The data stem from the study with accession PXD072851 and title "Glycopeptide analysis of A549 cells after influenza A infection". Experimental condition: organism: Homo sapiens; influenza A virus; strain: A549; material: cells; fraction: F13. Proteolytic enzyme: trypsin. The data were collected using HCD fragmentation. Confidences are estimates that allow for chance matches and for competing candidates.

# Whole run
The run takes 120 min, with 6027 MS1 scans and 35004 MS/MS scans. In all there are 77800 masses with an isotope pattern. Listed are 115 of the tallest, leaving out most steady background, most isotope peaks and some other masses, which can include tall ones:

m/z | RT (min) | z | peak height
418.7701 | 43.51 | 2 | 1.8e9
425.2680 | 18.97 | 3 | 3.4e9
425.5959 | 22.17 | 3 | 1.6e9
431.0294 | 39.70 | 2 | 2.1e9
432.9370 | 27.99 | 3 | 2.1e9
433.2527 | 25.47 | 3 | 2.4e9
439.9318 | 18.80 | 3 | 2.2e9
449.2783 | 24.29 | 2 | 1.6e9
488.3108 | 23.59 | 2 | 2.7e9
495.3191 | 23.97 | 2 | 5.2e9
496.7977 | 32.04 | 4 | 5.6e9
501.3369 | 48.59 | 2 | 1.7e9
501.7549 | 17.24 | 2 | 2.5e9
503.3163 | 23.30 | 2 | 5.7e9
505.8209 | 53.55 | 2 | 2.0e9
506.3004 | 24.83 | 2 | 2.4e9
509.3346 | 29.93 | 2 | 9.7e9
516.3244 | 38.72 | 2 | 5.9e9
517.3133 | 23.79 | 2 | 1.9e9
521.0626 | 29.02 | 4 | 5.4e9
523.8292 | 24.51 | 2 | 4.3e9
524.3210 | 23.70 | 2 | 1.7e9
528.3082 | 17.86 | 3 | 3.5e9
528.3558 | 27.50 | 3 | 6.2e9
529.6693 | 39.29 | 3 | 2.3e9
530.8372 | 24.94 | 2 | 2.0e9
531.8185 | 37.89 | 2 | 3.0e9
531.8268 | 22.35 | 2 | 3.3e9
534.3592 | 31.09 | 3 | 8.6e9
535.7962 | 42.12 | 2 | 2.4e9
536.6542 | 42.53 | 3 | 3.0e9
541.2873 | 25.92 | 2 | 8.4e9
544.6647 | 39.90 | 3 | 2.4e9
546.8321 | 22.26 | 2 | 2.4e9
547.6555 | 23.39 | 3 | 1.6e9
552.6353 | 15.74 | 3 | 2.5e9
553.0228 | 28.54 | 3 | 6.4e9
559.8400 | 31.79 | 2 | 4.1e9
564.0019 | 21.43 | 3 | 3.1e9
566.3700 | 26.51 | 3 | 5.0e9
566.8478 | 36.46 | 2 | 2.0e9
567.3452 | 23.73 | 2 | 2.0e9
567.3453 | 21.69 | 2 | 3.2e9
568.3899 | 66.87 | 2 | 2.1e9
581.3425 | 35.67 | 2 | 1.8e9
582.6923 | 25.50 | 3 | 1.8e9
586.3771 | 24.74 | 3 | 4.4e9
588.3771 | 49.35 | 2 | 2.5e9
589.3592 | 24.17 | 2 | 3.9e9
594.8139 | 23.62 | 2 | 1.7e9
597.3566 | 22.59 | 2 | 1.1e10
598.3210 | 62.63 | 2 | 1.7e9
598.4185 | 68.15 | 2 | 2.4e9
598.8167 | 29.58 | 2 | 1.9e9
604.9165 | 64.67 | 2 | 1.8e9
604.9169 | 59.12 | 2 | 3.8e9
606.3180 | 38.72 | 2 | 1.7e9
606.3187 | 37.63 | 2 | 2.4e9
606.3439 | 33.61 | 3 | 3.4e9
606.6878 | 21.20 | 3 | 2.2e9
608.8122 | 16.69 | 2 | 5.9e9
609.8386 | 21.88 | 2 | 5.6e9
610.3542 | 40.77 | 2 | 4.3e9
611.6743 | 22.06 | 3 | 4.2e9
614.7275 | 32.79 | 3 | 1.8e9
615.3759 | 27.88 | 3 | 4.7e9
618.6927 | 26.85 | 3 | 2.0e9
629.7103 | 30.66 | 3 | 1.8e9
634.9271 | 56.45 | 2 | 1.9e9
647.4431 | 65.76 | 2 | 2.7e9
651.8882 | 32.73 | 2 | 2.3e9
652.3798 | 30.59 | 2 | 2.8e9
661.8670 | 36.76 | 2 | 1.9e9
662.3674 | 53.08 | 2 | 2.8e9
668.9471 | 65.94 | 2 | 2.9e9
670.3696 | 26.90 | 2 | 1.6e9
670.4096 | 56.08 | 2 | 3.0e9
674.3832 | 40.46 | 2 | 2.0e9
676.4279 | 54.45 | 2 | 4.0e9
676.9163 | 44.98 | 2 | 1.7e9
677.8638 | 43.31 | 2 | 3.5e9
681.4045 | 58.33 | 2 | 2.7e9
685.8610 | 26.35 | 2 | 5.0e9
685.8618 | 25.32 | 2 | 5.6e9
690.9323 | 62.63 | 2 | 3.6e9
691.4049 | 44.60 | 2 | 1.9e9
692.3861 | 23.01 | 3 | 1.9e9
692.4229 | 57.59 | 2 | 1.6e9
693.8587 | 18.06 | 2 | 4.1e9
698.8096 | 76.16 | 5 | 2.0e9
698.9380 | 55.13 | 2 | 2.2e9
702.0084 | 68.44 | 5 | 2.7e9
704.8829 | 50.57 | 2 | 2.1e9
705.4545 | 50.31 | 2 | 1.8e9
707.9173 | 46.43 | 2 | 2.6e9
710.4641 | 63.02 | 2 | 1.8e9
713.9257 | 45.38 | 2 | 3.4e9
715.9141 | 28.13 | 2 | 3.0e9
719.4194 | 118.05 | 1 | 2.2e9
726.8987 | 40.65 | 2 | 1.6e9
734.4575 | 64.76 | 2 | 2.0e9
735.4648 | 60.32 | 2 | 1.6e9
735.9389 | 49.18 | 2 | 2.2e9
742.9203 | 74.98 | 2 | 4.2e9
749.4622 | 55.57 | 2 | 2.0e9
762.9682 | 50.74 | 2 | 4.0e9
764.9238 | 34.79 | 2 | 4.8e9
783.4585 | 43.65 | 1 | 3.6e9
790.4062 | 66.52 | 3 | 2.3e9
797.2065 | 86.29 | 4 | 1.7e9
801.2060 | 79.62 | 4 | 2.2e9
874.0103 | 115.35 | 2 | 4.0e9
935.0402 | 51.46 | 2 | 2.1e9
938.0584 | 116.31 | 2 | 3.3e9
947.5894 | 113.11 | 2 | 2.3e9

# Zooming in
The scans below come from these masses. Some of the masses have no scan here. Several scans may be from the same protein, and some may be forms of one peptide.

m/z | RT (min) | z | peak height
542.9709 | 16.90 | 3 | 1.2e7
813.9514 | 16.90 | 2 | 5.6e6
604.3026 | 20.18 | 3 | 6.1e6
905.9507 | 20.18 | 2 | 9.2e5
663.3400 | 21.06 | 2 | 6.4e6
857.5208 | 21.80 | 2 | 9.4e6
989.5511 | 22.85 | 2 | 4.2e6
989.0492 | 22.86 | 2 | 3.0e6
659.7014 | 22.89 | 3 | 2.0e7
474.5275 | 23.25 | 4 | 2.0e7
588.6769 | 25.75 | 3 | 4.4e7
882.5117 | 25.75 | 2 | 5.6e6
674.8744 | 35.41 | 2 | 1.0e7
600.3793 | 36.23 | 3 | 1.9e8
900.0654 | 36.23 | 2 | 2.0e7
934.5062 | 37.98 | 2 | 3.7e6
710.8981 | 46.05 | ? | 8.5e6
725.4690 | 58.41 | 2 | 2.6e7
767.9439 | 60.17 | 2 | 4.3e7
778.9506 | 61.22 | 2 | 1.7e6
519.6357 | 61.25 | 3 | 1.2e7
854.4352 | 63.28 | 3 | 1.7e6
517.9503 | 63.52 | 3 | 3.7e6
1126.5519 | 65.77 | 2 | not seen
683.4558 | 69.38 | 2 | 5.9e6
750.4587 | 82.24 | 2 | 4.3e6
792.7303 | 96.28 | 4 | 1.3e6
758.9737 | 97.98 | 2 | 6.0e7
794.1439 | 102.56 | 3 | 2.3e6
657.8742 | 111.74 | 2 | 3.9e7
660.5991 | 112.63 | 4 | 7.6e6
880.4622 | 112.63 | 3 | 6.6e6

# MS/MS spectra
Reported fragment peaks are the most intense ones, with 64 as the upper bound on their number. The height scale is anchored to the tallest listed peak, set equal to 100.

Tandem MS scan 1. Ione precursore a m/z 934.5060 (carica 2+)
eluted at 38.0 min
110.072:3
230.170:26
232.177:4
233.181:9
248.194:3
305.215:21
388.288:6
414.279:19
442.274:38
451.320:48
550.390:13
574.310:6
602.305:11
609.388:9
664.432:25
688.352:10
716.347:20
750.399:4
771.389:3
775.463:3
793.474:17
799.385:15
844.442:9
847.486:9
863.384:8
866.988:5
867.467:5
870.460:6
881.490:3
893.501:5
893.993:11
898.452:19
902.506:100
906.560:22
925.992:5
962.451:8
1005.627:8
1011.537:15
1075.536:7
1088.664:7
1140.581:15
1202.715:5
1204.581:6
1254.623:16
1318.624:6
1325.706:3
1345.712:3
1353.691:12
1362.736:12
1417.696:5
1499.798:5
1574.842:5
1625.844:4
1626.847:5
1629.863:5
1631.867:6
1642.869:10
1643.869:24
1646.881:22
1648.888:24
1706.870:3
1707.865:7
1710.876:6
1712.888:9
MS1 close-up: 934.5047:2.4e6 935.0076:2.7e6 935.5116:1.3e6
Assigned peaks: precursor-CH4SO(2+) = 902.51, y1 = 451.32, b1 = 442.27, y3 = 664.43, y5 = 906.56, intact tag = 305.22, b3 = 716.35, b5-CH4SO = 898.45, a1 = 414.28, y4 = 793.47, b8-CH4SO = 1254.62, b7-CH4SO = 1140.58, b4-CH4SO = 799.39, b6-CH4SO = 1011.54, y2 = 550.39, b9-CH4SO = 1353.69, y9-CH4SO = 1362.74, b2 = 602.31, a3 = 688.35, y6 = 1005.63, b5 = 962.45, b4 = 863.38, b6 = 1075.54, y7-CH4SO = 1088.66, b8 = 1318.62, b7 = 1204.58, a2 = 574.31, b9 = 1417.70, precursor-NH3(2+) = 925.99, y8-CH4SO = 1202.72, imm. H = 110.07, y4-H2O = 775.46
Putative peptide: [TMTpro]-HC[Carbamidomethyl]NM[Oxidation]VLENVK[TMTpro]
How sure: 99%
Protein: Small nuclear ribonucleoprotein Sm D2 (SNRPD2, P62316)

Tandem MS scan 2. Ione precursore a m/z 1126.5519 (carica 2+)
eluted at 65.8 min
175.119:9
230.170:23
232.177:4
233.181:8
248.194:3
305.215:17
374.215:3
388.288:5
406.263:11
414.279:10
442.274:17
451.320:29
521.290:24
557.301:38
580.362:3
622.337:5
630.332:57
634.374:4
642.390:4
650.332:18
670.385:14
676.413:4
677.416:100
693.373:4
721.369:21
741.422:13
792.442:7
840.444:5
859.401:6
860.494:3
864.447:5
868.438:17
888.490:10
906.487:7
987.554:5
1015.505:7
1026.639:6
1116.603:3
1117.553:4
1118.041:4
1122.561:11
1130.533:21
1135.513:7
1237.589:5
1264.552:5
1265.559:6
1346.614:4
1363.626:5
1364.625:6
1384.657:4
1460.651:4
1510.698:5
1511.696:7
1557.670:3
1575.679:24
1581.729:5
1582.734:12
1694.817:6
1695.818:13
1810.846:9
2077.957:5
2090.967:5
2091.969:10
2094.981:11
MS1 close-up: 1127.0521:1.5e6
Assigned peaks: y3 = 677.42, y1 = 451.32, b11 = 1575.68, b2 = 521.29, b4 = 721.37, b7 = 1130.53, b3 = 650.33, intact tag = 305.22, b5 = 868.44, b1 = 406.26, y7 = 1122.56, b6 = 1015.51, y5 = 906.49, y4 = 792.44, a3 = 622.34, a5 = 840.44, y8 = 1237.59, a4 = 693.37, precursor-NH3(2+) = 1118.04, b10 = 1460.65, b9 = 1346.61, y9 = 1384.66, b11-H2O = 1557.67, y2 = 580.36
Putative peptide: [TMTpro]-TDEAFFDSENDPEK[TMTpro]
How sure: 99%
Protein: HEAT repeat-containing protein 1 (HEATR1, Q9H583)

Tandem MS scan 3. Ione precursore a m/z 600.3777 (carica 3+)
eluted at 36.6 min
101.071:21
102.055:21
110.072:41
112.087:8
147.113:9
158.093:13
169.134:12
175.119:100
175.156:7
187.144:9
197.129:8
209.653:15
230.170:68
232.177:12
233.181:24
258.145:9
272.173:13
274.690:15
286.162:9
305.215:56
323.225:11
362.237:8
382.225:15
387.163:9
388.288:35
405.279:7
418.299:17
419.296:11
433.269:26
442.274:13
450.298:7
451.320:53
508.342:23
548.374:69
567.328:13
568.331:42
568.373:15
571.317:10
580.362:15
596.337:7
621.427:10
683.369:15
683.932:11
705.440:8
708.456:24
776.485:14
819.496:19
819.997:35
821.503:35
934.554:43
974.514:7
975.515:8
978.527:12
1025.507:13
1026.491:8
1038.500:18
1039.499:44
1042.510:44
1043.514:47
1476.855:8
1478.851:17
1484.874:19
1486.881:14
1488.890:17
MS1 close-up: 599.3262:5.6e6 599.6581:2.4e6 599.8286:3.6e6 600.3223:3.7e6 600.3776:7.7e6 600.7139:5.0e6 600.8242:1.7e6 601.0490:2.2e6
Assigned peaks: intact tag = 305.22, y1 = 451.32, y6 = 934.55, b1 = 433.27, y4 = 708.46, y2 = 508.34, imm. E = 102.06, imm. Q = 101.07, y5-H2O = 819.50, y7(2+) = 683.93, y3 = 621.43, a1 = 405.28
Putative peptide: [TMTpro]-QK[TMTpro]PESLGK[TMTpro]
How sure: 99%
Protein: HEAT repeat-containing protein 1 (HEATR1, Q9H583)

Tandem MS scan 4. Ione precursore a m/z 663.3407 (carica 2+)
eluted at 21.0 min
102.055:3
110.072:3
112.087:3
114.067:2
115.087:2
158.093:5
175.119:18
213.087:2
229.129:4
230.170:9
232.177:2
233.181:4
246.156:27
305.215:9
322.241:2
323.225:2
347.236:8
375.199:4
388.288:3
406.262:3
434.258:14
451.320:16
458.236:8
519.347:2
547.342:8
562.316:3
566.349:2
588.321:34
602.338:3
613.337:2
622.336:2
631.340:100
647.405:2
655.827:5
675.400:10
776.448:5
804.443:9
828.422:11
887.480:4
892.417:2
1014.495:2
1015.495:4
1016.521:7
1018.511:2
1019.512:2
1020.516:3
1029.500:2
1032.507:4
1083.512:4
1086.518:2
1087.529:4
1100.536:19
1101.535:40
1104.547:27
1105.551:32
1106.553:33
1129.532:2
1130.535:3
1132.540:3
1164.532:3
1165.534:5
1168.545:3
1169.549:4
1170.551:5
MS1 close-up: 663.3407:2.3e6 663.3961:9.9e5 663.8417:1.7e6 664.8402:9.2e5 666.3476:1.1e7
Assigned peaks: precursor-CH4SO(2+) = 631.34, y2 = 246.16, y1 = 175.12, b1 = 434.26, y7-CH4SO = 828.42, b3 = 675.40, b4 = 804.44, intact tag = 305.22, y4-CH4SO = 458.24, b2 = 547.34, b6-CH4SO = 1016.52, y1-NH3 = 158.09, a4 = 776.45, y3 = 375.20, b5-CH4SO = 887.48, y2-NH3 = 229.13, imm. E = 102.06, a1 = 406.26, imm. R-NH3 = 112.09, a3 = 647.41, a2 = 519.35, y7 = 892.42
Putative peptide: [TMTpro]-ELQEM[Oxidation]EAR
How sure: 99%
Protein: DnaJ homolog subfamily C member 21 (DNAJC21, Q5F1R6)

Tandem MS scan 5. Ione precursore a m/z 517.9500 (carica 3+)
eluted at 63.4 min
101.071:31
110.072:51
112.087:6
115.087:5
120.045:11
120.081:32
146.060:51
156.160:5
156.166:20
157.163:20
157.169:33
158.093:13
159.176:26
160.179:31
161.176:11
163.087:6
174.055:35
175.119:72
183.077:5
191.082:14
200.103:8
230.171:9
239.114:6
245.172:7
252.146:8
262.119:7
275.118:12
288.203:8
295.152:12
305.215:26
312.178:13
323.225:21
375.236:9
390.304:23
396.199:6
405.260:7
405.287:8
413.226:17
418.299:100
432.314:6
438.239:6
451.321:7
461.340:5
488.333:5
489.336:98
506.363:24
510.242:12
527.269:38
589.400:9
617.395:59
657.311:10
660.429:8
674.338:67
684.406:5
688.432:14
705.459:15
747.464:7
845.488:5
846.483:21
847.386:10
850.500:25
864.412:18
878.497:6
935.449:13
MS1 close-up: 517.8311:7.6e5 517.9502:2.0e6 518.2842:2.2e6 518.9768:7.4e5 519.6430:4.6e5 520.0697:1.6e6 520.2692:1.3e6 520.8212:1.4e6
Assigned peaks: b1 = 418.30, b2 = 489.34, y1 = 175.12, y5 = 674.34, b3 = 617.40, imm. H = 110.07, y4 = 527.27, imm. F = 120.08, imm. Q = 101.07, intact tag = 305.22, a1 = 390.30, y6 = 864.41, y3 = 413.23, b4 = 688.43, y7 = 935.45, y2 = 312.18, y1-NH3 = 158.09, y4-NH3 = 510.24, y2-NH3 = 295.15, y5-NH3 = 657.31, y6-NH3 = 847.39, a3 = 589.40, AQ internal = 200.10, AW[Trp->Kynurenin] internal = 262.12, y3-NH3 = 396.20, TH internal = 239.11, imm. R-NH3 = 112.09, a2 = 461.34
Putative peptide: [TMTpro]-LAQAW[Trp->Kynurenin]FNTHR
How sure: 90%
Protein: PAT complex subunit CCDC47 (CCDC47, Q96A33)

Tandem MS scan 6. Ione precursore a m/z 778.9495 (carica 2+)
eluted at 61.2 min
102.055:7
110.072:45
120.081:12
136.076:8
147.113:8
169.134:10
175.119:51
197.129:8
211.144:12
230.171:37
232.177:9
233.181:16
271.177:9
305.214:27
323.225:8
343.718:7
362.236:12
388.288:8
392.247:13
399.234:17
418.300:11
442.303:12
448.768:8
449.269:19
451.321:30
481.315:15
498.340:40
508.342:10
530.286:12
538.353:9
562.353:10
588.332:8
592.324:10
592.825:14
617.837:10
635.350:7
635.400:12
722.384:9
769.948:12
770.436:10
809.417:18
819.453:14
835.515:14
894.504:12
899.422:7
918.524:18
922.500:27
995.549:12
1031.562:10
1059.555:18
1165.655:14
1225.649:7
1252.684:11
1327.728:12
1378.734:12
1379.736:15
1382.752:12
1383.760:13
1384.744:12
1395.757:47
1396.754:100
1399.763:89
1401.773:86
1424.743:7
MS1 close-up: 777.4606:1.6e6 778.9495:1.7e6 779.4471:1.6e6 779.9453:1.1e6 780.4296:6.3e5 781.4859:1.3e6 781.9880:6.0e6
Assigned peaks: y1 = 175.12, imm. H = 110.07, y4 = 498.34, b6 = 922.50, intact tag = 305.21, b2 = 449.27, b7 = 1059.56, b5 = 809.42, y4-NH3 = 481.32, y10 = 1165.66, y7 = 835.52, b1 = 392.25, precursor-H2O(2+) = 769.95, y5 = 635.40, b7(2+) = 530.29, y8 = 995.55, a6 = 894.50, precursor-NH3(2+) = 770.44, a7 = 1031.56, b3 = 562.35, y2-NH3 = 271.18, b4 = 722.38, b9(2+) = 635.35
Putative peptide: [TMTpro]-SGIC[Carbamidomethyl]SLHPLLR
How sure: 99%
Protein: HEAT repeat-containing protein 1 (HEATR1, Q9H583)

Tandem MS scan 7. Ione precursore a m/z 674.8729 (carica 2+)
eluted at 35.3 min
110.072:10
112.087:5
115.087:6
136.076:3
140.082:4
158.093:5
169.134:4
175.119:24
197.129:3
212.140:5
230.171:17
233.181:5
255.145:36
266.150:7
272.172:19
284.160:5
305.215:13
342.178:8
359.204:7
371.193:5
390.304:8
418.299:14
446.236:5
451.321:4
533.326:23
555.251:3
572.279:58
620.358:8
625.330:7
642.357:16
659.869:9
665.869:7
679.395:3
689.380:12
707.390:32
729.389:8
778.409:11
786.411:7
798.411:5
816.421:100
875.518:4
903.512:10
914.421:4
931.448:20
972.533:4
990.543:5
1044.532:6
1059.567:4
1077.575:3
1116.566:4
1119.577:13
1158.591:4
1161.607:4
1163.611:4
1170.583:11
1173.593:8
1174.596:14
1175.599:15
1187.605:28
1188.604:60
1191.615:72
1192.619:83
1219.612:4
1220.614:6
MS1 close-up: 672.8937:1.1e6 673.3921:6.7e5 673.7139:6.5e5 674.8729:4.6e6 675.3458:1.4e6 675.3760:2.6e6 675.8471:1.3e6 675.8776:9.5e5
Assigned peaks: y8 = 816.42, y2-NH3 = 255.15, b4 = 707.39, y1 = 175.12, b2 = 533.33, y9 = 931.45, y2 = 272.17, y6 = 642.36, b1 = 418.30, intact tag = 305.22, b4-H2O = 689.38, b6 = 903.51, a1 = 390.30, y7 = 729.39, b3 = 620.36, y3-NH3 = 342.18, precursor-H2O(2+) = 665.87, y3 = 359.20, y6-NH3 = 625.33, SPV-H2O internal = 266.15, y8-H2O = 798.41, y4 = 446.24, y1-NH3 = 158.09, imm. R-NH3 = 112.09, b7 = 990.54, SPV internal = 284.16, SSPV internal = 371.19, b8-H2O = 1059.57, b7-H2O = 972.53, PV-CO internal = 169.13, y9-NH3 = 914.42, a6 = 875.52, b8 = 1077.58, a4 = 679.40, PV internal = 197.13
Putative peptide: [TMTpro]-LDSSPVSSPR
How sure: 99%
Protein: Zinc finger C3H1 domain-containing protein (ZFC3H1, O60293)

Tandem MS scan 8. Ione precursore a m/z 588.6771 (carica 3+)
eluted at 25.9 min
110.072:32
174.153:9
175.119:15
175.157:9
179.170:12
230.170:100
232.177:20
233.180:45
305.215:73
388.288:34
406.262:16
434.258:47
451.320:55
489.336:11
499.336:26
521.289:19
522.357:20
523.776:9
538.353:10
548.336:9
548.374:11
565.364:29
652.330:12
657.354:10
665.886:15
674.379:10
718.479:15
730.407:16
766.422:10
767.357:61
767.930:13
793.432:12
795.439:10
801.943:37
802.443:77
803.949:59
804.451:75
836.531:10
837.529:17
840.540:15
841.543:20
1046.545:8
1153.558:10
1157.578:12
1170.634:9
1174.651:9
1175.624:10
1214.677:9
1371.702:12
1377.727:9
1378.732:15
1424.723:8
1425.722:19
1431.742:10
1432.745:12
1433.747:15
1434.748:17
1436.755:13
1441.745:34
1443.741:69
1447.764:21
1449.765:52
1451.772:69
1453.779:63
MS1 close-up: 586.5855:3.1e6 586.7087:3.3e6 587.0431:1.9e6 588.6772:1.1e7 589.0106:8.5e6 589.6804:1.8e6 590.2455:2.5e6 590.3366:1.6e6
Assigned peaks: intact tag = 305.22, b4 = 767.36, y1 = 451.32, b1 = 434.26, y2 = 565.36, y3(2+) = 499.34, b2 = 521.29, a1 = 406.26, y6(2+) = 665.89, b3 = 652.33, b6(2+) = 657.35, y2-NH3 = 548.34
Putative peptide: [TMTpro]-ESMDK[TMTpro]NK[TMTpro]
How sure: 90%
Protein: Isocitrate dehydrogenase [NAD] subunit alpha, mitochondrial (IDH3A, P50213)

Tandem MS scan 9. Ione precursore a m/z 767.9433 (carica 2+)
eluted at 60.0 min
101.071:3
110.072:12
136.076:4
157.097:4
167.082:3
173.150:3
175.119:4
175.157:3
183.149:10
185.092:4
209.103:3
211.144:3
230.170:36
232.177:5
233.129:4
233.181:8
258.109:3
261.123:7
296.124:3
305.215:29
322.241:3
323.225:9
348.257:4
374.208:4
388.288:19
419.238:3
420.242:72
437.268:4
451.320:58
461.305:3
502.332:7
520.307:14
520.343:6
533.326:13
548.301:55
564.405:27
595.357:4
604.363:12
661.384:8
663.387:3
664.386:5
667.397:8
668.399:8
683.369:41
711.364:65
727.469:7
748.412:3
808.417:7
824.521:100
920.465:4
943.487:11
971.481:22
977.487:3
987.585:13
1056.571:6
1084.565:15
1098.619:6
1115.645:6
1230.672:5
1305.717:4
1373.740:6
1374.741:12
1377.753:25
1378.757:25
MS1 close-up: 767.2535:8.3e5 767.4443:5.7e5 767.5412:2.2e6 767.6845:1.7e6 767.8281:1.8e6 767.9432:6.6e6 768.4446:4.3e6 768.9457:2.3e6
Assigned peaks: y4 = 824.52, b1 = 420.24, b3 = 711.36, y1 = 451.32, b2 = 548.30, a3 = 683.37, intact tag = 305.22, y2 = 564.41, b5 = 971.48, b6 = 1084.57, a2 = 520.31, y5 = 987.59, a5 = 943.49, y3 = 727.47, YP internal = 261.12, b4 = 808.42, y6 = 1115.65, a6 = 1056.57, y6-NH3 = 1098.62, imm. Y = 136.08, PYL internal = 374.21, YP-CO internal = 233.13, imm. Q = 101.07
Putative peptide: [TMTpro]-DQYPYLK[TMTpro]
How sure: 99%
Protein: Perilipin-2 (PLIN2, Q99541)

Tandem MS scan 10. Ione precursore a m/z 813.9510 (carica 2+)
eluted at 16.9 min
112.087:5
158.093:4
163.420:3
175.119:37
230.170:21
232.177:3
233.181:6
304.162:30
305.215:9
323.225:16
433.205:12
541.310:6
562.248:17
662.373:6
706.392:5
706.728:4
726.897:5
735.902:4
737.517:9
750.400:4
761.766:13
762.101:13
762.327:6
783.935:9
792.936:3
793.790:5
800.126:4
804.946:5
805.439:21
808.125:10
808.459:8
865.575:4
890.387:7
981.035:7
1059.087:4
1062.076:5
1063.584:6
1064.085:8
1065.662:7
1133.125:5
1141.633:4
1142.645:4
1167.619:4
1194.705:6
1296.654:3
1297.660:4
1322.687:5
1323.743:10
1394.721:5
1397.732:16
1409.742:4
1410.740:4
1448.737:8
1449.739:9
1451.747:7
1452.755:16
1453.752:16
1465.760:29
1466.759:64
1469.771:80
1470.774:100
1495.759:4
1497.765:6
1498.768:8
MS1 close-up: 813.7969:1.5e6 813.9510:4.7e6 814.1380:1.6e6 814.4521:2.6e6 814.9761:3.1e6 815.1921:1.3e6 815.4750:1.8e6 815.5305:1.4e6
Assigned peaks: y1 = 175.12, y2 = 304.16, precursor-NH3(2+) = 805.44, y4 = 562.25, y3 = 433.21, b6 = 1323.74, b1 = 737.52, intact tag = 305.22, y7 = 890.39, b4 = 1065.66, y6 = 762.33, b6(2+) = 662.37, b5 = 1194.71, precursor-H2O(2+) = 804.95, imm. R-NH3 = 112.09, b7(2+) = 726.90, b2 = 865.58, y1-NH3 = 158.09
Putative peptide: [TMTpro]-K[TMTpro]QAEEEER
How sure: 99%
Protein: Zinc finger C3H1 domain-containing protein (ZFC3H1, O60293)

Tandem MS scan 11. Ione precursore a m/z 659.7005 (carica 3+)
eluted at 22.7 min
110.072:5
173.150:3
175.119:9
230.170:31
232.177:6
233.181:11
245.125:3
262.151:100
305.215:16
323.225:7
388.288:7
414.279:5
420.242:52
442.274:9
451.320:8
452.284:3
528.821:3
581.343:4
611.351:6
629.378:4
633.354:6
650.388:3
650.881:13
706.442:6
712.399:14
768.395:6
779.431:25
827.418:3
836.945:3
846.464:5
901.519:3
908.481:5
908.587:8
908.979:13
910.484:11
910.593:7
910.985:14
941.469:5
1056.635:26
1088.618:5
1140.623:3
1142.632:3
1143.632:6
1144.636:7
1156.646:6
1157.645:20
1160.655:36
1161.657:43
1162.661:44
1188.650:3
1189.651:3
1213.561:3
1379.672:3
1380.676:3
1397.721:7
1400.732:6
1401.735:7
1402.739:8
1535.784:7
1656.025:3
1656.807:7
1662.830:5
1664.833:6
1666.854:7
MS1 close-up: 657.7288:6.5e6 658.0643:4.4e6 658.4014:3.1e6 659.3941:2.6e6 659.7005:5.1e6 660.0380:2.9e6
Assigned peaks: b1 = 420.24, y8(2+) = 779.43, intact tag = 305.22, y3 = 712.40, y1 = 451.32, y2 = 611.35, b6(2+) = 633.35, y5 = 941.47
Putative peptide: [TMTpro]-DPSK[TMTpro]NDTC[Carbamidomethyl]K[TMTpro]
How sure: 99%
Protein: Cytochrome b5 type B (CYB5B, O43169)

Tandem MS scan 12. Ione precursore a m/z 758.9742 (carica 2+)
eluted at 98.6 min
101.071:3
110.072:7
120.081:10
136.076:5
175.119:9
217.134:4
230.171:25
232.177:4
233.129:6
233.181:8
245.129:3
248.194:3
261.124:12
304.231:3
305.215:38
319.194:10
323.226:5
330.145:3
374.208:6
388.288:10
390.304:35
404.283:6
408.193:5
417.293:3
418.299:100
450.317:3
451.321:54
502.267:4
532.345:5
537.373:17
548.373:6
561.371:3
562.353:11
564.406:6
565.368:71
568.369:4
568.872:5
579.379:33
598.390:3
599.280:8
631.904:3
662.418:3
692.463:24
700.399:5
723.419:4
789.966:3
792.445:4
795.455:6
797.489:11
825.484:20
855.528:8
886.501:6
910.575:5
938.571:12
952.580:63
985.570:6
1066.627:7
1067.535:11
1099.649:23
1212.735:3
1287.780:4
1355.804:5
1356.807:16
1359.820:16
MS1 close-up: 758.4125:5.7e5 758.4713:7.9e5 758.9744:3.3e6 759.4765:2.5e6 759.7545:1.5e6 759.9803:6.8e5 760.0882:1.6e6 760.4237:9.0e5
Assigned peaks: b1 = 418.30, b2 = 565.37, y5 = 952.58, y1 = 451.32, intact tag = 305.22, a1 = 390.30, y2 = 579.38, y3 = 692.46, y6 = 1099.65, b4 = 825.48, a2 = 537.37, PY internal = 261.12, b5 = 938.57, a4 = 797.49, y2-NH3 = 562.35, imm. F = 120.08, y4 = 855.53, b6 = 1066.63, PY-CO internal = 233.13, PYI internal = 374.21, a5 = 910.58, imm. Y = 136.08, FPY internal = 408.19, PYIQ internal = 502.27, FP-CO internal = 217.13, FP internal = 245.13, y2-H2O = 561.37, b3 = 662.42, imm. Q = 101.07
Putative peptide: [TMTpro]-LFPYIQK[TMTpro]
How sure: 99%
Protein: HEAT repeat-containing protein 1 (HEATR1, Q9H583)

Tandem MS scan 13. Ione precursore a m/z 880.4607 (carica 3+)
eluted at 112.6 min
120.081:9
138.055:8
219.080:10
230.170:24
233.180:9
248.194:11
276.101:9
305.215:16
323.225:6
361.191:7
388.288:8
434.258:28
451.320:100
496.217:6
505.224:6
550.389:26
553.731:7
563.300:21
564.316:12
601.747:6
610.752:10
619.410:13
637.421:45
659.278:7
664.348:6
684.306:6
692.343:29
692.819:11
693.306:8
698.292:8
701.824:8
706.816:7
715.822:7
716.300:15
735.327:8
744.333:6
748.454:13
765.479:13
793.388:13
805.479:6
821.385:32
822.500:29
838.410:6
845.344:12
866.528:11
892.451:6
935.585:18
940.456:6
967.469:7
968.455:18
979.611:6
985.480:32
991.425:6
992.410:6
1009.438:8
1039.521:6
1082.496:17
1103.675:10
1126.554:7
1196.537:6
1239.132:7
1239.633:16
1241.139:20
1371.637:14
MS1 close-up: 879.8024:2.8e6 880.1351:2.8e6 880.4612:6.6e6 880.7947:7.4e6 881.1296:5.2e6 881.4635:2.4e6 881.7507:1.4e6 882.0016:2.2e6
Assigned peaks: y1 = 451.32, y3 = 637.42, b3 = 692.34, b1 = 434.26, y2 = 550.39, b2 = 563.30, intact tag = 305.22, y4 = 765.48, y4-NH3 = 748.45, y3-H2O = 619.41, b4 = 845.34, y5 = 866.53, imm. F = 120.08, a3 = 664.35, y6 = 979.61, b5 = 992.41
Putative peptide: [TMTpro]-EEEEFNTGPLSVLTQSVK[TMTpro] and an aluminium ion in place of three protons (+23.958 Da), position not fixed by the fragments
How sure: 90%
Protein: Small nuclear ribonucleoprotein Sm D2 (SNRPD2, P62316)

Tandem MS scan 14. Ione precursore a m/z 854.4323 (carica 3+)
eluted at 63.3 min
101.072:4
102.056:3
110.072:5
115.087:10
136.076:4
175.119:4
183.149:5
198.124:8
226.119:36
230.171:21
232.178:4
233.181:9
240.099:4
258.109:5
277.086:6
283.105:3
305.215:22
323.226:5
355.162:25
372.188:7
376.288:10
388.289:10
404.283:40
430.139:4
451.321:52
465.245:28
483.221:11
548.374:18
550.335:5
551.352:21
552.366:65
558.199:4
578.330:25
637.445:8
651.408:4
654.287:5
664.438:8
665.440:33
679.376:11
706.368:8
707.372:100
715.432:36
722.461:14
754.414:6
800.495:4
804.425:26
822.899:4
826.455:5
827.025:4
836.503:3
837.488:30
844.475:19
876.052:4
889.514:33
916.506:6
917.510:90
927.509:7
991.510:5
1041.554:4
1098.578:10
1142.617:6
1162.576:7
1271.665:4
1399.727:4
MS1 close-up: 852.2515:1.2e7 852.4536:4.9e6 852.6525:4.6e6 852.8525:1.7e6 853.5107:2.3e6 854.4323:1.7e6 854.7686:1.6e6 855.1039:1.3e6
Assigned peaks: b3 = 707.37, b5 = 917.51, y2 = 552.37, y1 = 451.32, PQ internal = 226.12, y3 = 715.43, a5 = 889.51, b1 = 465.25, b4 = 804.43, PQE internal = 355.16, b2 = 578.33, intact tag = 305.22, y4 = 844.48, PQEQ internal = 483.22, a3 = 679.38, y7-CH4SO = 1098.58, PQ-CO internal = 198.12, y5-CH4SO = 927.51, y7 = 1162.58, M[Oxidation]E internal = 277.09, b7 = 1142.62, QE internal = 258.11, a2 = 550.34, y5 = 991.51, PQEQGN internal = 654.29, b8 = 1271.67, b9 = 1399.73, imm. Y = 136.08, y6-CH4SO = 1041.55, imm. Q = 101.07, QE-H2O internal = 240.10, y11(2+) = 822.90, imm. E = 102.06
Putative peptide: [TMTpro]-C[Carbamidomethyl]LEPLPQEQGNM[Oxidation]EYTK[TMTpro]
How sure: 99%
Protein: HEAT repeat-containing protein 1 (HEATR1, Q9H583)

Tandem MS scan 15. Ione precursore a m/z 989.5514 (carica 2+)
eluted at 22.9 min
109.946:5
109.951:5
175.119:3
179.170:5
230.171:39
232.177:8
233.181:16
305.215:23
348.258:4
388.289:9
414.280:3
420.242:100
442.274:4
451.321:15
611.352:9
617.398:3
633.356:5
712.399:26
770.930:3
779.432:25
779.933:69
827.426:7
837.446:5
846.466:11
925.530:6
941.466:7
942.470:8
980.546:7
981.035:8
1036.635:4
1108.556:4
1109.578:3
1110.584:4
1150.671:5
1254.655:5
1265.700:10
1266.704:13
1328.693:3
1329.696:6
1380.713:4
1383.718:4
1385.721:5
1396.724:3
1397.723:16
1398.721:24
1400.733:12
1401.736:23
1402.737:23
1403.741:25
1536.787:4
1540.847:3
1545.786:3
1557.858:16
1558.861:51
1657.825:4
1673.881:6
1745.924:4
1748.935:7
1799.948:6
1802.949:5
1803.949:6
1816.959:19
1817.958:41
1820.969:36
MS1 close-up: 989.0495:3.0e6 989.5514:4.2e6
Assigned peaks: b1 = 420.24, y8(2+) M+1 = 779.93, y8 M+1 = 1558.86, y3 = 712.40, y8(2+) = 779.43, intact tag = 305.22, y8 = 1557.86, y1 = 451.32, b6 M+1 = 1266.70, PSK[TMTpro]ND internal = 846.47, b6 = 1265.70, y2 = 611.35, y5 M+1 = 942.47, y5 = 941.47, y4 = 827.43, b6(2+) = 633.36, b5 = 1150.67, b4 = 1036.64, PSK[TMTpro] internal = 617.40
Putative peptide: [TMTpro]-DPSK[TMTpro]NDTC[Carbamidomethyl]K[TMTpro] via the M+1 peak
How sure: 99%
Protein: Cytochrome b5 type B (CYB5B, O43169)

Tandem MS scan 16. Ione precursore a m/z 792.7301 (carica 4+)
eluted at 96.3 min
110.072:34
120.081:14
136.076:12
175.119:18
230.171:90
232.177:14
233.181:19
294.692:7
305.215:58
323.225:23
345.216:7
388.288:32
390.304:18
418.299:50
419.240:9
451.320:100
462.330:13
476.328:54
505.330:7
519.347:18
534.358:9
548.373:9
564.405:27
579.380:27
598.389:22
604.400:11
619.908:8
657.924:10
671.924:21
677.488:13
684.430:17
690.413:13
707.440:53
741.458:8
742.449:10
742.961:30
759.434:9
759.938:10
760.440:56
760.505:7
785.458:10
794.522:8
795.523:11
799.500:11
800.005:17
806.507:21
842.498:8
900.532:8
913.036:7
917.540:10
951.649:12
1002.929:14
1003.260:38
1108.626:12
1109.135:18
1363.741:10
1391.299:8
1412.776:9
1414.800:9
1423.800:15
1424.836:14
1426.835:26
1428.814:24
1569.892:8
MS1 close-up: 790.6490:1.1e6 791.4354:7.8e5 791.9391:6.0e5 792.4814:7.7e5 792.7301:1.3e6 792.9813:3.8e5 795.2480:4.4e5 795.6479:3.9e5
Assigned peaks: y1 = 451.32, intact tag = 305.22, b3(2+) = 476.33, y3 = 707.44, b1 = 418.30, b8(2+) = 742.96, y2 = 579.38, b5(2+) = 598.39, y4 = 806.51, b6(2+) = 671.92, y14(2+) M+1 = 1109.14, b2 = 519.35, a1 = 390.30, y6(2+) = 684.43, b9(2+) M+1 = 800.01, imm. F = 120.08, y3-NH3 = 690.41, y14(2+) = 1108.63, b3 = 951.65, b9(2+) = 799.50, y8(2+) = 785.46, TK[TMTpro] internal = 534.36, y5(2+) = 619.91, b11(2+) = 900.53, y11(2+) = 913.04
Putative peptide: [TMTpro]-ITK[TMTpro]PFFAAISDEK[TMTpro]VQQK[TMTpro] via the M+1 peak
How sure: 99%
Protein: HEAT repeat-containing protein 1 (HEATR1, Q9H583)

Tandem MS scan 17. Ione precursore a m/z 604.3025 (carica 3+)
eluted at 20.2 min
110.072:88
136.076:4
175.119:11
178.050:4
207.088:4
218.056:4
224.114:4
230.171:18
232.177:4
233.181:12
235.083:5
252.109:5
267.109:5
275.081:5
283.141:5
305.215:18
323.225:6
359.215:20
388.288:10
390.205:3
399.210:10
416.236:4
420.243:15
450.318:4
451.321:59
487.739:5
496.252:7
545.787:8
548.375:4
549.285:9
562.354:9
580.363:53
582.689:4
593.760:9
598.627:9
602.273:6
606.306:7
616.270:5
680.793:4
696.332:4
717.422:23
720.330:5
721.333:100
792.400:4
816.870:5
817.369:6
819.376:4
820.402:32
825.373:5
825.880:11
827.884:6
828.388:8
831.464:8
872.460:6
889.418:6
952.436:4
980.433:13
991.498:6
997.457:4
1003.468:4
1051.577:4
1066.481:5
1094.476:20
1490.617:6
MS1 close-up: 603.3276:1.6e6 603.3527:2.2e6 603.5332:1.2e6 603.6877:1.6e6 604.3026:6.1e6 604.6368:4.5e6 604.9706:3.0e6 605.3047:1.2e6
Assigned peaks: b4 = 721.33, imm. H = 110.07, y1 = 451.32, y2 = 580.36, b5 = 820.40, y3 = 717.42, b7 = 1094.48, y3(2+) = 359.22, intact tag = 305.22, b1 = 420.24, b6 = 980.43, b2 = 549.29, precursor-NH3(3+) = 598.63, y2-H2O = 562.35, y6(2+) = 545.79, y4 = 831.46, b3 = 606.31, y5(2+) = 496.25, y5 = 991.50, HE internal = 267.11, a7 = 1066.48, y5-NH3(2+) = 487.74, C[Carbamidomethyl]N internal = 275.08, NH internal = 252.11, b8(2+) = 616.27, NH-CO internal = 224.11, y9(2+) = 696.33, a6 = 952.44, y4(2+) = 416.24, b9(2+) = 680.79
Putative peptide: [TMTpro]-DEGDVC[Carbamidomethyl]NHEK[TMTpro]
How sure: 99%
Protein: Calcium uptake protein 1, mitochondrial (MICU1, Q9BPX6)

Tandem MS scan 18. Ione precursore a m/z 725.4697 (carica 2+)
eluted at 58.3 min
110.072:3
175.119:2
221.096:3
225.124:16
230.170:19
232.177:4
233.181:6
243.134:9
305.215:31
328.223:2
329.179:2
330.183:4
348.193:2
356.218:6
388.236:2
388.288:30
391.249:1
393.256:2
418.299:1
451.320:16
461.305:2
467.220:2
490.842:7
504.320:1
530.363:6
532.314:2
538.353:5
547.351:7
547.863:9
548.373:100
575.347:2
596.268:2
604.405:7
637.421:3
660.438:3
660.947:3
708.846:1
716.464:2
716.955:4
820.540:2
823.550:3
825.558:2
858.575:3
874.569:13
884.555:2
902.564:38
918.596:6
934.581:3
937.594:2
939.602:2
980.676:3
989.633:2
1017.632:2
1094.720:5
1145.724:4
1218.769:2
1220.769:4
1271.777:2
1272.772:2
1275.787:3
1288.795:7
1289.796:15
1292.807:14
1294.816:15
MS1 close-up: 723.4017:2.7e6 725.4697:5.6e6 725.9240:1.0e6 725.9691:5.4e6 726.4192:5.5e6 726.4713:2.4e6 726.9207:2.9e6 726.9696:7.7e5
Assigned peaks: y2 = 548.37, b5 = 902.56, intact tag = 305.22, y1 = 451.32, b2-H2O = 225.12, a5 = 874.57, b2 = 243.13, y4(2+) = 547.86, y5(2+) = 604.41, NK[TMTpro] internal = 547.35, b3 = 356.22, y2-H2O = 530.36, y4 = 1094.72, precursor-NH3(2+) = 716.96, y6(2+) = 660.95, y3 = 980.68, LNK[TMTpro] internal = 660.44, a3 = 328.22, precursor-H2O(2+) = 716.46, b5-H2O = 884.56
Putative peptide: [Acetyl]-SLLNK[TMTpro]PK[TMTpro]
How sure: 99%
Protein: Small nuclear ribonucleoprotein Sm D2 (SNRPD2, P62316)

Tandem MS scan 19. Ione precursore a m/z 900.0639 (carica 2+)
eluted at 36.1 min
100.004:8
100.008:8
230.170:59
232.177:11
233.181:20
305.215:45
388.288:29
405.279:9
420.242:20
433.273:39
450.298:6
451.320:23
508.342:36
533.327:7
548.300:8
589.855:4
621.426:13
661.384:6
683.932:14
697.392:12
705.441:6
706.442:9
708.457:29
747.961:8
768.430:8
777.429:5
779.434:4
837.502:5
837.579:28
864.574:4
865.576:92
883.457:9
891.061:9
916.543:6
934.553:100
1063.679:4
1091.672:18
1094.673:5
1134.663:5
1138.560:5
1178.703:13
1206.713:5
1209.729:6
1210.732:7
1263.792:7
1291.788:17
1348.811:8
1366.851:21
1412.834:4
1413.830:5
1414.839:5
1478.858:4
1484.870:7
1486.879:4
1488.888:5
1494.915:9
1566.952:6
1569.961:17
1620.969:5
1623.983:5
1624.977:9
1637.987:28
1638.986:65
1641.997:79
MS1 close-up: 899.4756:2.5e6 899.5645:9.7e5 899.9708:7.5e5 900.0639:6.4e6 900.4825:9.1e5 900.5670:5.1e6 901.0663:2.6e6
Same neutral mass as scan 3, in a different charge state and at about the same time. The peaks in common include scan 3's b1, y1, y2, y3, y4, y6 and y7(2+).
Assigned peaks: y6 = 934.55, b2 = 865.58, intact tag = 305.22, b1 = 433.27, y2 = 508.34, y4 = 708.46, a2 = 837.58, y1 = 451.32, y7 = 1366.85, b4 = 1091.67, b6 = 1291.79, y7(2+) = 683.93, b5 = 1178.70, y3 = 621.43, precursor-H2O(2+) = 891.06, a1 = 405.28, b7 = 1348.81, a6 = 1263.79, y6-H2O = 916.54, y5 = 837.50, a4 = 1063.68, b5(2+) = 589.86
Putative peptide: [TMTpro]-QK[TMTpro]PESLGK[TMTpro]
How sure: 99%
Protein: HEAT repeat-containing protein 1 (HEATR1, Q9H583)

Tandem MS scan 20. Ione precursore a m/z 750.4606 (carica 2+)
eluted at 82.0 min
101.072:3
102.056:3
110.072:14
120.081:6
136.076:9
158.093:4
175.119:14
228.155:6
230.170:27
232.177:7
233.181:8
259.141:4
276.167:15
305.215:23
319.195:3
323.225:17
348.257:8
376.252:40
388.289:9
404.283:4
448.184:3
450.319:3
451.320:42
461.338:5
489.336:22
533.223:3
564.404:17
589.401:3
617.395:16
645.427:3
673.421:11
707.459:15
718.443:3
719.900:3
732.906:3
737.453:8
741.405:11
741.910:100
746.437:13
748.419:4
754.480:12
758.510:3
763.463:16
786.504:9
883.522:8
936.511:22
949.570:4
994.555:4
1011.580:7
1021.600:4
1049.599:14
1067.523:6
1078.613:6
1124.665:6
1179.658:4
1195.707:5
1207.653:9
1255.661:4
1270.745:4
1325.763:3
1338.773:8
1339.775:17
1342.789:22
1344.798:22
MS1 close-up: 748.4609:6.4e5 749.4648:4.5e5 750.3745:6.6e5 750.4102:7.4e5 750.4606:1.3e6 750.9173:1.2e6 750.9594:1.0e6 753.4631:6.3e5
Assigned peaks: y1 = 451.32, b1 = 376.25, intact tag = 305.22, b2 = 489.34, b5 = 936.51, y2 = 564.40, b3 = 617.40, b6 = 1049.60, b4 = 746.44, y3 = 754.48, a1 = 348.26, y4 = 883.52, y3-NH3 = 737.45, y5 = 1011.58, y6 = 1124.67, a2 = 461.34, a6 = 1021.60, y5-NH3 = 994.56, a4 = 718.44, a3 = 589.40, QEW[Trp->Kynurenin] internal = 448.18, imm. E = 102.06, imm. Q = 101.07
Putative peptide: [TMTpro]-AIQEW[Trp->Kynurenin]LK[TMTpro]
How sure: 90%
Protein: Triokinase/FMN cyclase (TKFC, Q3LXA3)

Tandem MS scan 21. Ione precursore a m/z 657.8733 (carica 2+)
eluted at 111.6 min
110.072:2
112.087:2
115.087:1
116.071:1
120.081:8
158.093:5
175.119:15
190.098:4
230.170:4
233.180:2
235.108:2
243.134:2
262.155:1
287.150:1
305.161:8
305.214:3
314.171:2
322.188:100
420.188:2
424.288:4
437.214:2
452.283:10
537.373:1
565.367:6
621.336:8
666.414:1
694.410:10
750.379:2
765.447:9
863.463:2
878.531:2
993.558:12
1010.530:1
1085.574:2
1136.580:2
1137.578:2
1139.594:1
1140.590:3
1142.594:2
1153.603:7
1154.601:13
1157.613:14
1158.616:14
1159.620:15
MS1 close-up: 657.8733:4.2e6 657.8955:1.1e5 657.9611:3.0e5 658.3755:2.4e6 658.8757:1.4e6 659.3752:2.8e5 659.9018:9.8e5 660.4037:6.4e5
Assigned peaks: y2 = 322.19, y1 = 175.12, b6 = 993.56, b1 = 452.28, b3 = 694.41, b4 = 765.45, imm. F = 120.08, y2-NH3 = 305.16, y5 = 621.34, b2 = 565.37, y1-NH3 = 158.09, a1 = 424.29, intact tag = 305.21, y7 = 863.46, b5 = 878.53, y3-NH3 = 420.19, imm. R-NH3 = 112.09, y3 = 437.21, LE internal = 243.13, LEA internal = 314.17, y6 = 750.38, a3 = 666.41, a2 = 537.37
Putative peptide: [TMTpro]-FLEALDFR
How sure: 99%
Protein: HEAT repeat-containing protein 1 (HEATR1, Q9H583)

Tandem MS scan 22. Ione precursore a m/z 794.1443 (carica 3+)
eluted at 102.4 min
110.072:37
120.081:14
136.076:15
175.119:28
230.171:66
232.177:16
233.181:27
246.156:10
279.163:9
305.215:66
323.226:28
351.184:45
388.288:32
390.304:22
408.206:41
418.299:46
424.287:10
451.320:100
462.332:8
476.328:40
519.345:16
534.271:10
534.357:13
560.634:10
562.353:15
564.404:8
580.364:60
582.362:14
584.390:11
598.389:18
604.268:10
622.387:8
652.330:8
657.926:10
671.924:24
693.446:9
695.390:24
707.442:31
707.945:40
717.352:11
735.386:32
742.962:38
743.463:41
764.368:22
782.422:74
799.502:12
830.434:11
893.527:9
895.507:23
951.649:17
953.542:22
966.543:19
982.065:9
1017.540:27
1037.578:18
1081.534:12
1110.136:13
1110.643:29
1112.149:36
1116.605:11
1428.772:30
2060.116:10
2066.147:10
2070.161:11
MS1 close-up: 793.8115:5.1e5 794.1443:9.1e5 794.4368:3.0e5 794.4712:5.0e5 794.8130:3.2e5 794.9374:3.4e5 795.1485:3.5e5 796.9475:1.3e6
Assigned peaks: y1 = 451.32, y4 = 782.42, intact tag = 305.22, y2 = 580.36, b1 = 418.30, b8(2+) M+1 = 743.46, b3(2+) = 476.33, b7(2+) M+1 = 707.95, b8(2+) = 742.96, b7(2+) = 707.44, y10 = 1428.77, b6(2+) = 671.92, y3 = 695.39, y5 = 895.51, a1 = 390.30, y6 = 966.54, y7 = 1037.58, b5(2+) = 598.39, b3 = 951.65, b2 = 519.35, y2-H2O = 562.35, imm. F = 120.08, TK[TMTpro] internal = 534.36, b9(2+) = 799.50, PFFAA internal = 534.27
Putative peptide: [TMTpro]-ITK[TMTpro]PFFAAISDEK[TMTpro] via the M+1 peak
How sure: 99%
Protein: HEAT repeat-containing protein 1 (HEATR1, Q9H583)

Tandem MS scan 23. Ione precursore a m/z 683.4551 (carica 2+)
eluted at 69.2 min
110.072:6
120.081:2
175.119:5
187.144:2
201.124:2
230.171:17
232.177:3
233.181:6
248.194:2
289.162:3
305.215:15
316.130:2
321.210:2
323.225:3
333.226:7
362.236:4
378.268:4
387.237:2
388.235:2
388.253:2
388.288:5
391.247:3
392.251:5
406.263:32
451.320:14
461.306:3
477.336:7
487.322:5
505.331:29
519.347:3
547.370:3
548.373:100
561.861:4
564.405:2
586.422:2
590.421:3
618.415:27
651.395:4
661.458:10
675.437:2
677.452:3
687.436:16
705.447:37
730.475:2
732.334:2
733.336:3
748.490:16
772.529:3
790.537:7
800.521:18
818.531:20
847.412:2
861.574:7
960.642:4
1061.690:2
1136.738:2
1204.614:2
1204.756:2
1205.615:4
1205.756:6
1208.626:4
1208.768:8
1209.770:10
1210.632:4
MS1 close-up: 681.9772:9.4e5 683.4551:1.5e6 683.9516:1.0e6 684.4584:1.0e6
Assigned peaks: y2 = 548.37, b4 = 705.45, b1 = 406.26, b2 = 505.33, b3 = 618.42, b5 = 818.53, b5-H2O = 800.52, y4 = 748.49, b4-H2O = 687.44, intact tag = 305.22, y1 = 451.32, y3 = 661.46, a2 = 477.34, a5 = 790.54, y5 = 861.57, b2-H2O = 487.32, a1 = 378.27, y6 = 960.64, a3 = 590.42, a4 = 677.45, IS internal = 201.12, y4-H2O = 730.48
Putative peptide: [TMTpro]-TVISLPK[TMTpro]
How sure: 99%
Protein: Zinc finger C3H1 domain-containing protein (ZFC3H1, O60293)

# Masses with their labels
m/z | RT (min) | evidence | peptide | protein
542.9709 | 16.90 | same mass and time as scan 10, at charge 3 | [TMTpro]-K[TMTpro]QAEEEER | ZFC3H1
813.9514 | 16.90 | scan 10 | [TMTpro]-K[TMTpro]QAEEEER | ZFC3H1
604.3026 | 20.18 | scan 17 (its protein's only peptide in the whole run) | [TMTpro]-DEGDVC[Carbamidomethyl]NHEK[TMTpro] | MICU1 (rests on one peptide)
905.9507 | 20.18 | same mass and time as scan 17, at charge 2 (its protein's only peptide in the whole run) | [TMTpro]-DEGDVC[Carbamidomethyl]NHEK[TMTpro] | MICU1 (rests on one peptide)
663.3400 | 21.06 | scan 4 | [TMTpro]-ELQEM[Oxidation]EAR | DNAJC21
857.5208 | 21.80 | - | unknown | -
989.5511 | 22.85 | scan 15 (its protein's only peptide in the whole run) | [TMTpro]-DPSK[TMTpro]NDTC[Carbamidomethyl]K[TMTpro] via the M+1 peak | CYB5B (rests on one peptide)
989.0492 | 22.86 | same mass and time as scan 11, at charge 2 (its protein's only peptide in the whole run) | [TMTpro]-DPSK[TMTpro]NDTC[Carbamidomethyl]K[TMTpro] | CYB5B (rests on one peptide)
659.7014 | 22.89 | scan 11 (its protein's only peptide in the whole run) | [TMTpro]-DPSK[TMTpro]NDTC[Carbamidomethyl]K[TMTpro] | CYB5B (rests on one peptide)
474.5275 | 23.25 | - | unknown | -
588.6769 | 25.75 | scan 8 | [TMTpro]-ESMDK[TMTpro]NK[TMTpro] | IDH3A
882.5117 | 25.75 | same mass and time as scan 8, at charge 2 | [TMTpro]-ESMDK[TMTpro]NK[TMTpro] | IDH3A
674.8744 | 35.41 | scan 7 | [TMTpro]-LDSSPVSSPR | ZFC3H1
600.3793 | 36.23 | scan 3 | [TMTpro]-QK[TMTpro]PESLGK[TMTpro] | HEATR1
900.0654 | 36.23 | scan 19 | [TMTpro]-QK[TMTpro]PESLGK[TMTpro] | HEATR1
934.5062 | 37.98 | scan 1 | [TMTpro]-HC[Carbamidomethyl]NM[Oxidation]VLENVK[TMTpro] | SNRPD2
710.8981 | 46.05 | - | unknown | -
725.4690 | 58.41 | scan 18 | [Acetyl]-SLLNK[TMTpro]PK[TMTpro] | SNRPD2
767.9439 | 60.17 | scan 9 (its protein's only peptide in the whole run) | [TMTpro]-DQYPYLK[TMTpro] | PLIN2 (rests on one peptide)
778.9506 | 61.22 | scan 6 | [TMTpro]-SGIC[Carbamidomethyl]SLHPLLR | HEATR1
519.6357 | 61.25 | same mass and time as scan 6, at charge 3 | [TMTpro]-SGIC[Carbamidomethyl]SLHPLLR | HEATR1
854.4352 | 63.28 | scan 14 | [TMTpro]-C[Carbamidomethyl]LEPLPQEQGNM[Oxidation]EYTK[TMTpro] | HEATR1
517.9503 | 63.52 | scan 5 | [TMTpro]-LAQAW[Trp->Kynurenin]FNTHR | CCDC47
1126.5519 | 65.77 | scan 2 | [TMTpro]-TDEAFFDSENDPEK[TMTpro] | HEATR1
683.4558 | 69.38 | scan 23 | [TMTpro]-TVISLPK[TMTpro] | ZFC3H1
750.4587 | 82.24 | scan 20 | [TMTpro]-AIQEW[Trp->Kynurenin]LK[TMTpro] | TKFC
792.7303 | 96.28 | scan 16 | [TMTpro]-ITK[TMTpro]PFFAAISDEK[TMTpro]VQQK[TMTpro] via the M+1 peak | HEATR1
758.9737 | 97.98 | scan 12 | [TMTpro]-LFPYIQK[TMTpro] | HEATR1
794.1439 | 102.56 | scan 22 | [TMTpro]-ITK[TMTpro]PFFAAISDEK[TMTpro] via the M+1 peak | HEATR1
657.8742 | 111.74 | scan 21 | [TMTpro]-FLEALDFR | HEATR1
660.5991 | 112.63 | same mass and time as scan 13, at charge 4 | [TMTpro]-EEEEFNTGPLSVLTQSVK[TMTpro] with an aluminium ion in place of three protons (+23.958 Da); the site is not settled | SNRPD2
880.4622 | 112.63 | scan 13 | [TMTpro]-EEEEFNTGPLSVLTQSVK[TMTpro] and an aluminium ion in place of three protons (+23.958 Da), position not fixed by the fragments | SNRPD2

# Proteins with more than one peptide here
- Scans 1, 13 and 18: 3 peptides of Small nuclear ribonucleoprotein Sm D2 (SNRPD2, P62316). These scans cover residues 2-8, 20-37 and 62-71 of its 118 residues.
- Scans 2, 3, 6, 12, 14, 16, 19, 21 and 22: 8 peptides of HEAT repeat-containing protein 1 (HEATR1, Q9H583). These scans cover residues 242-248, 311-318, 628-638, 1110-1126, 1237-1252, 1871-1878 and 1974-1987 of its 2144 residues.
- Scans 7, 10 and 23: 3 peptides of Zinc finger C3H1 domain-containing protein (ZFC3H1, O60293). These scans cover residues 458-465, 697-703 and 946-955 of its 1989 residues.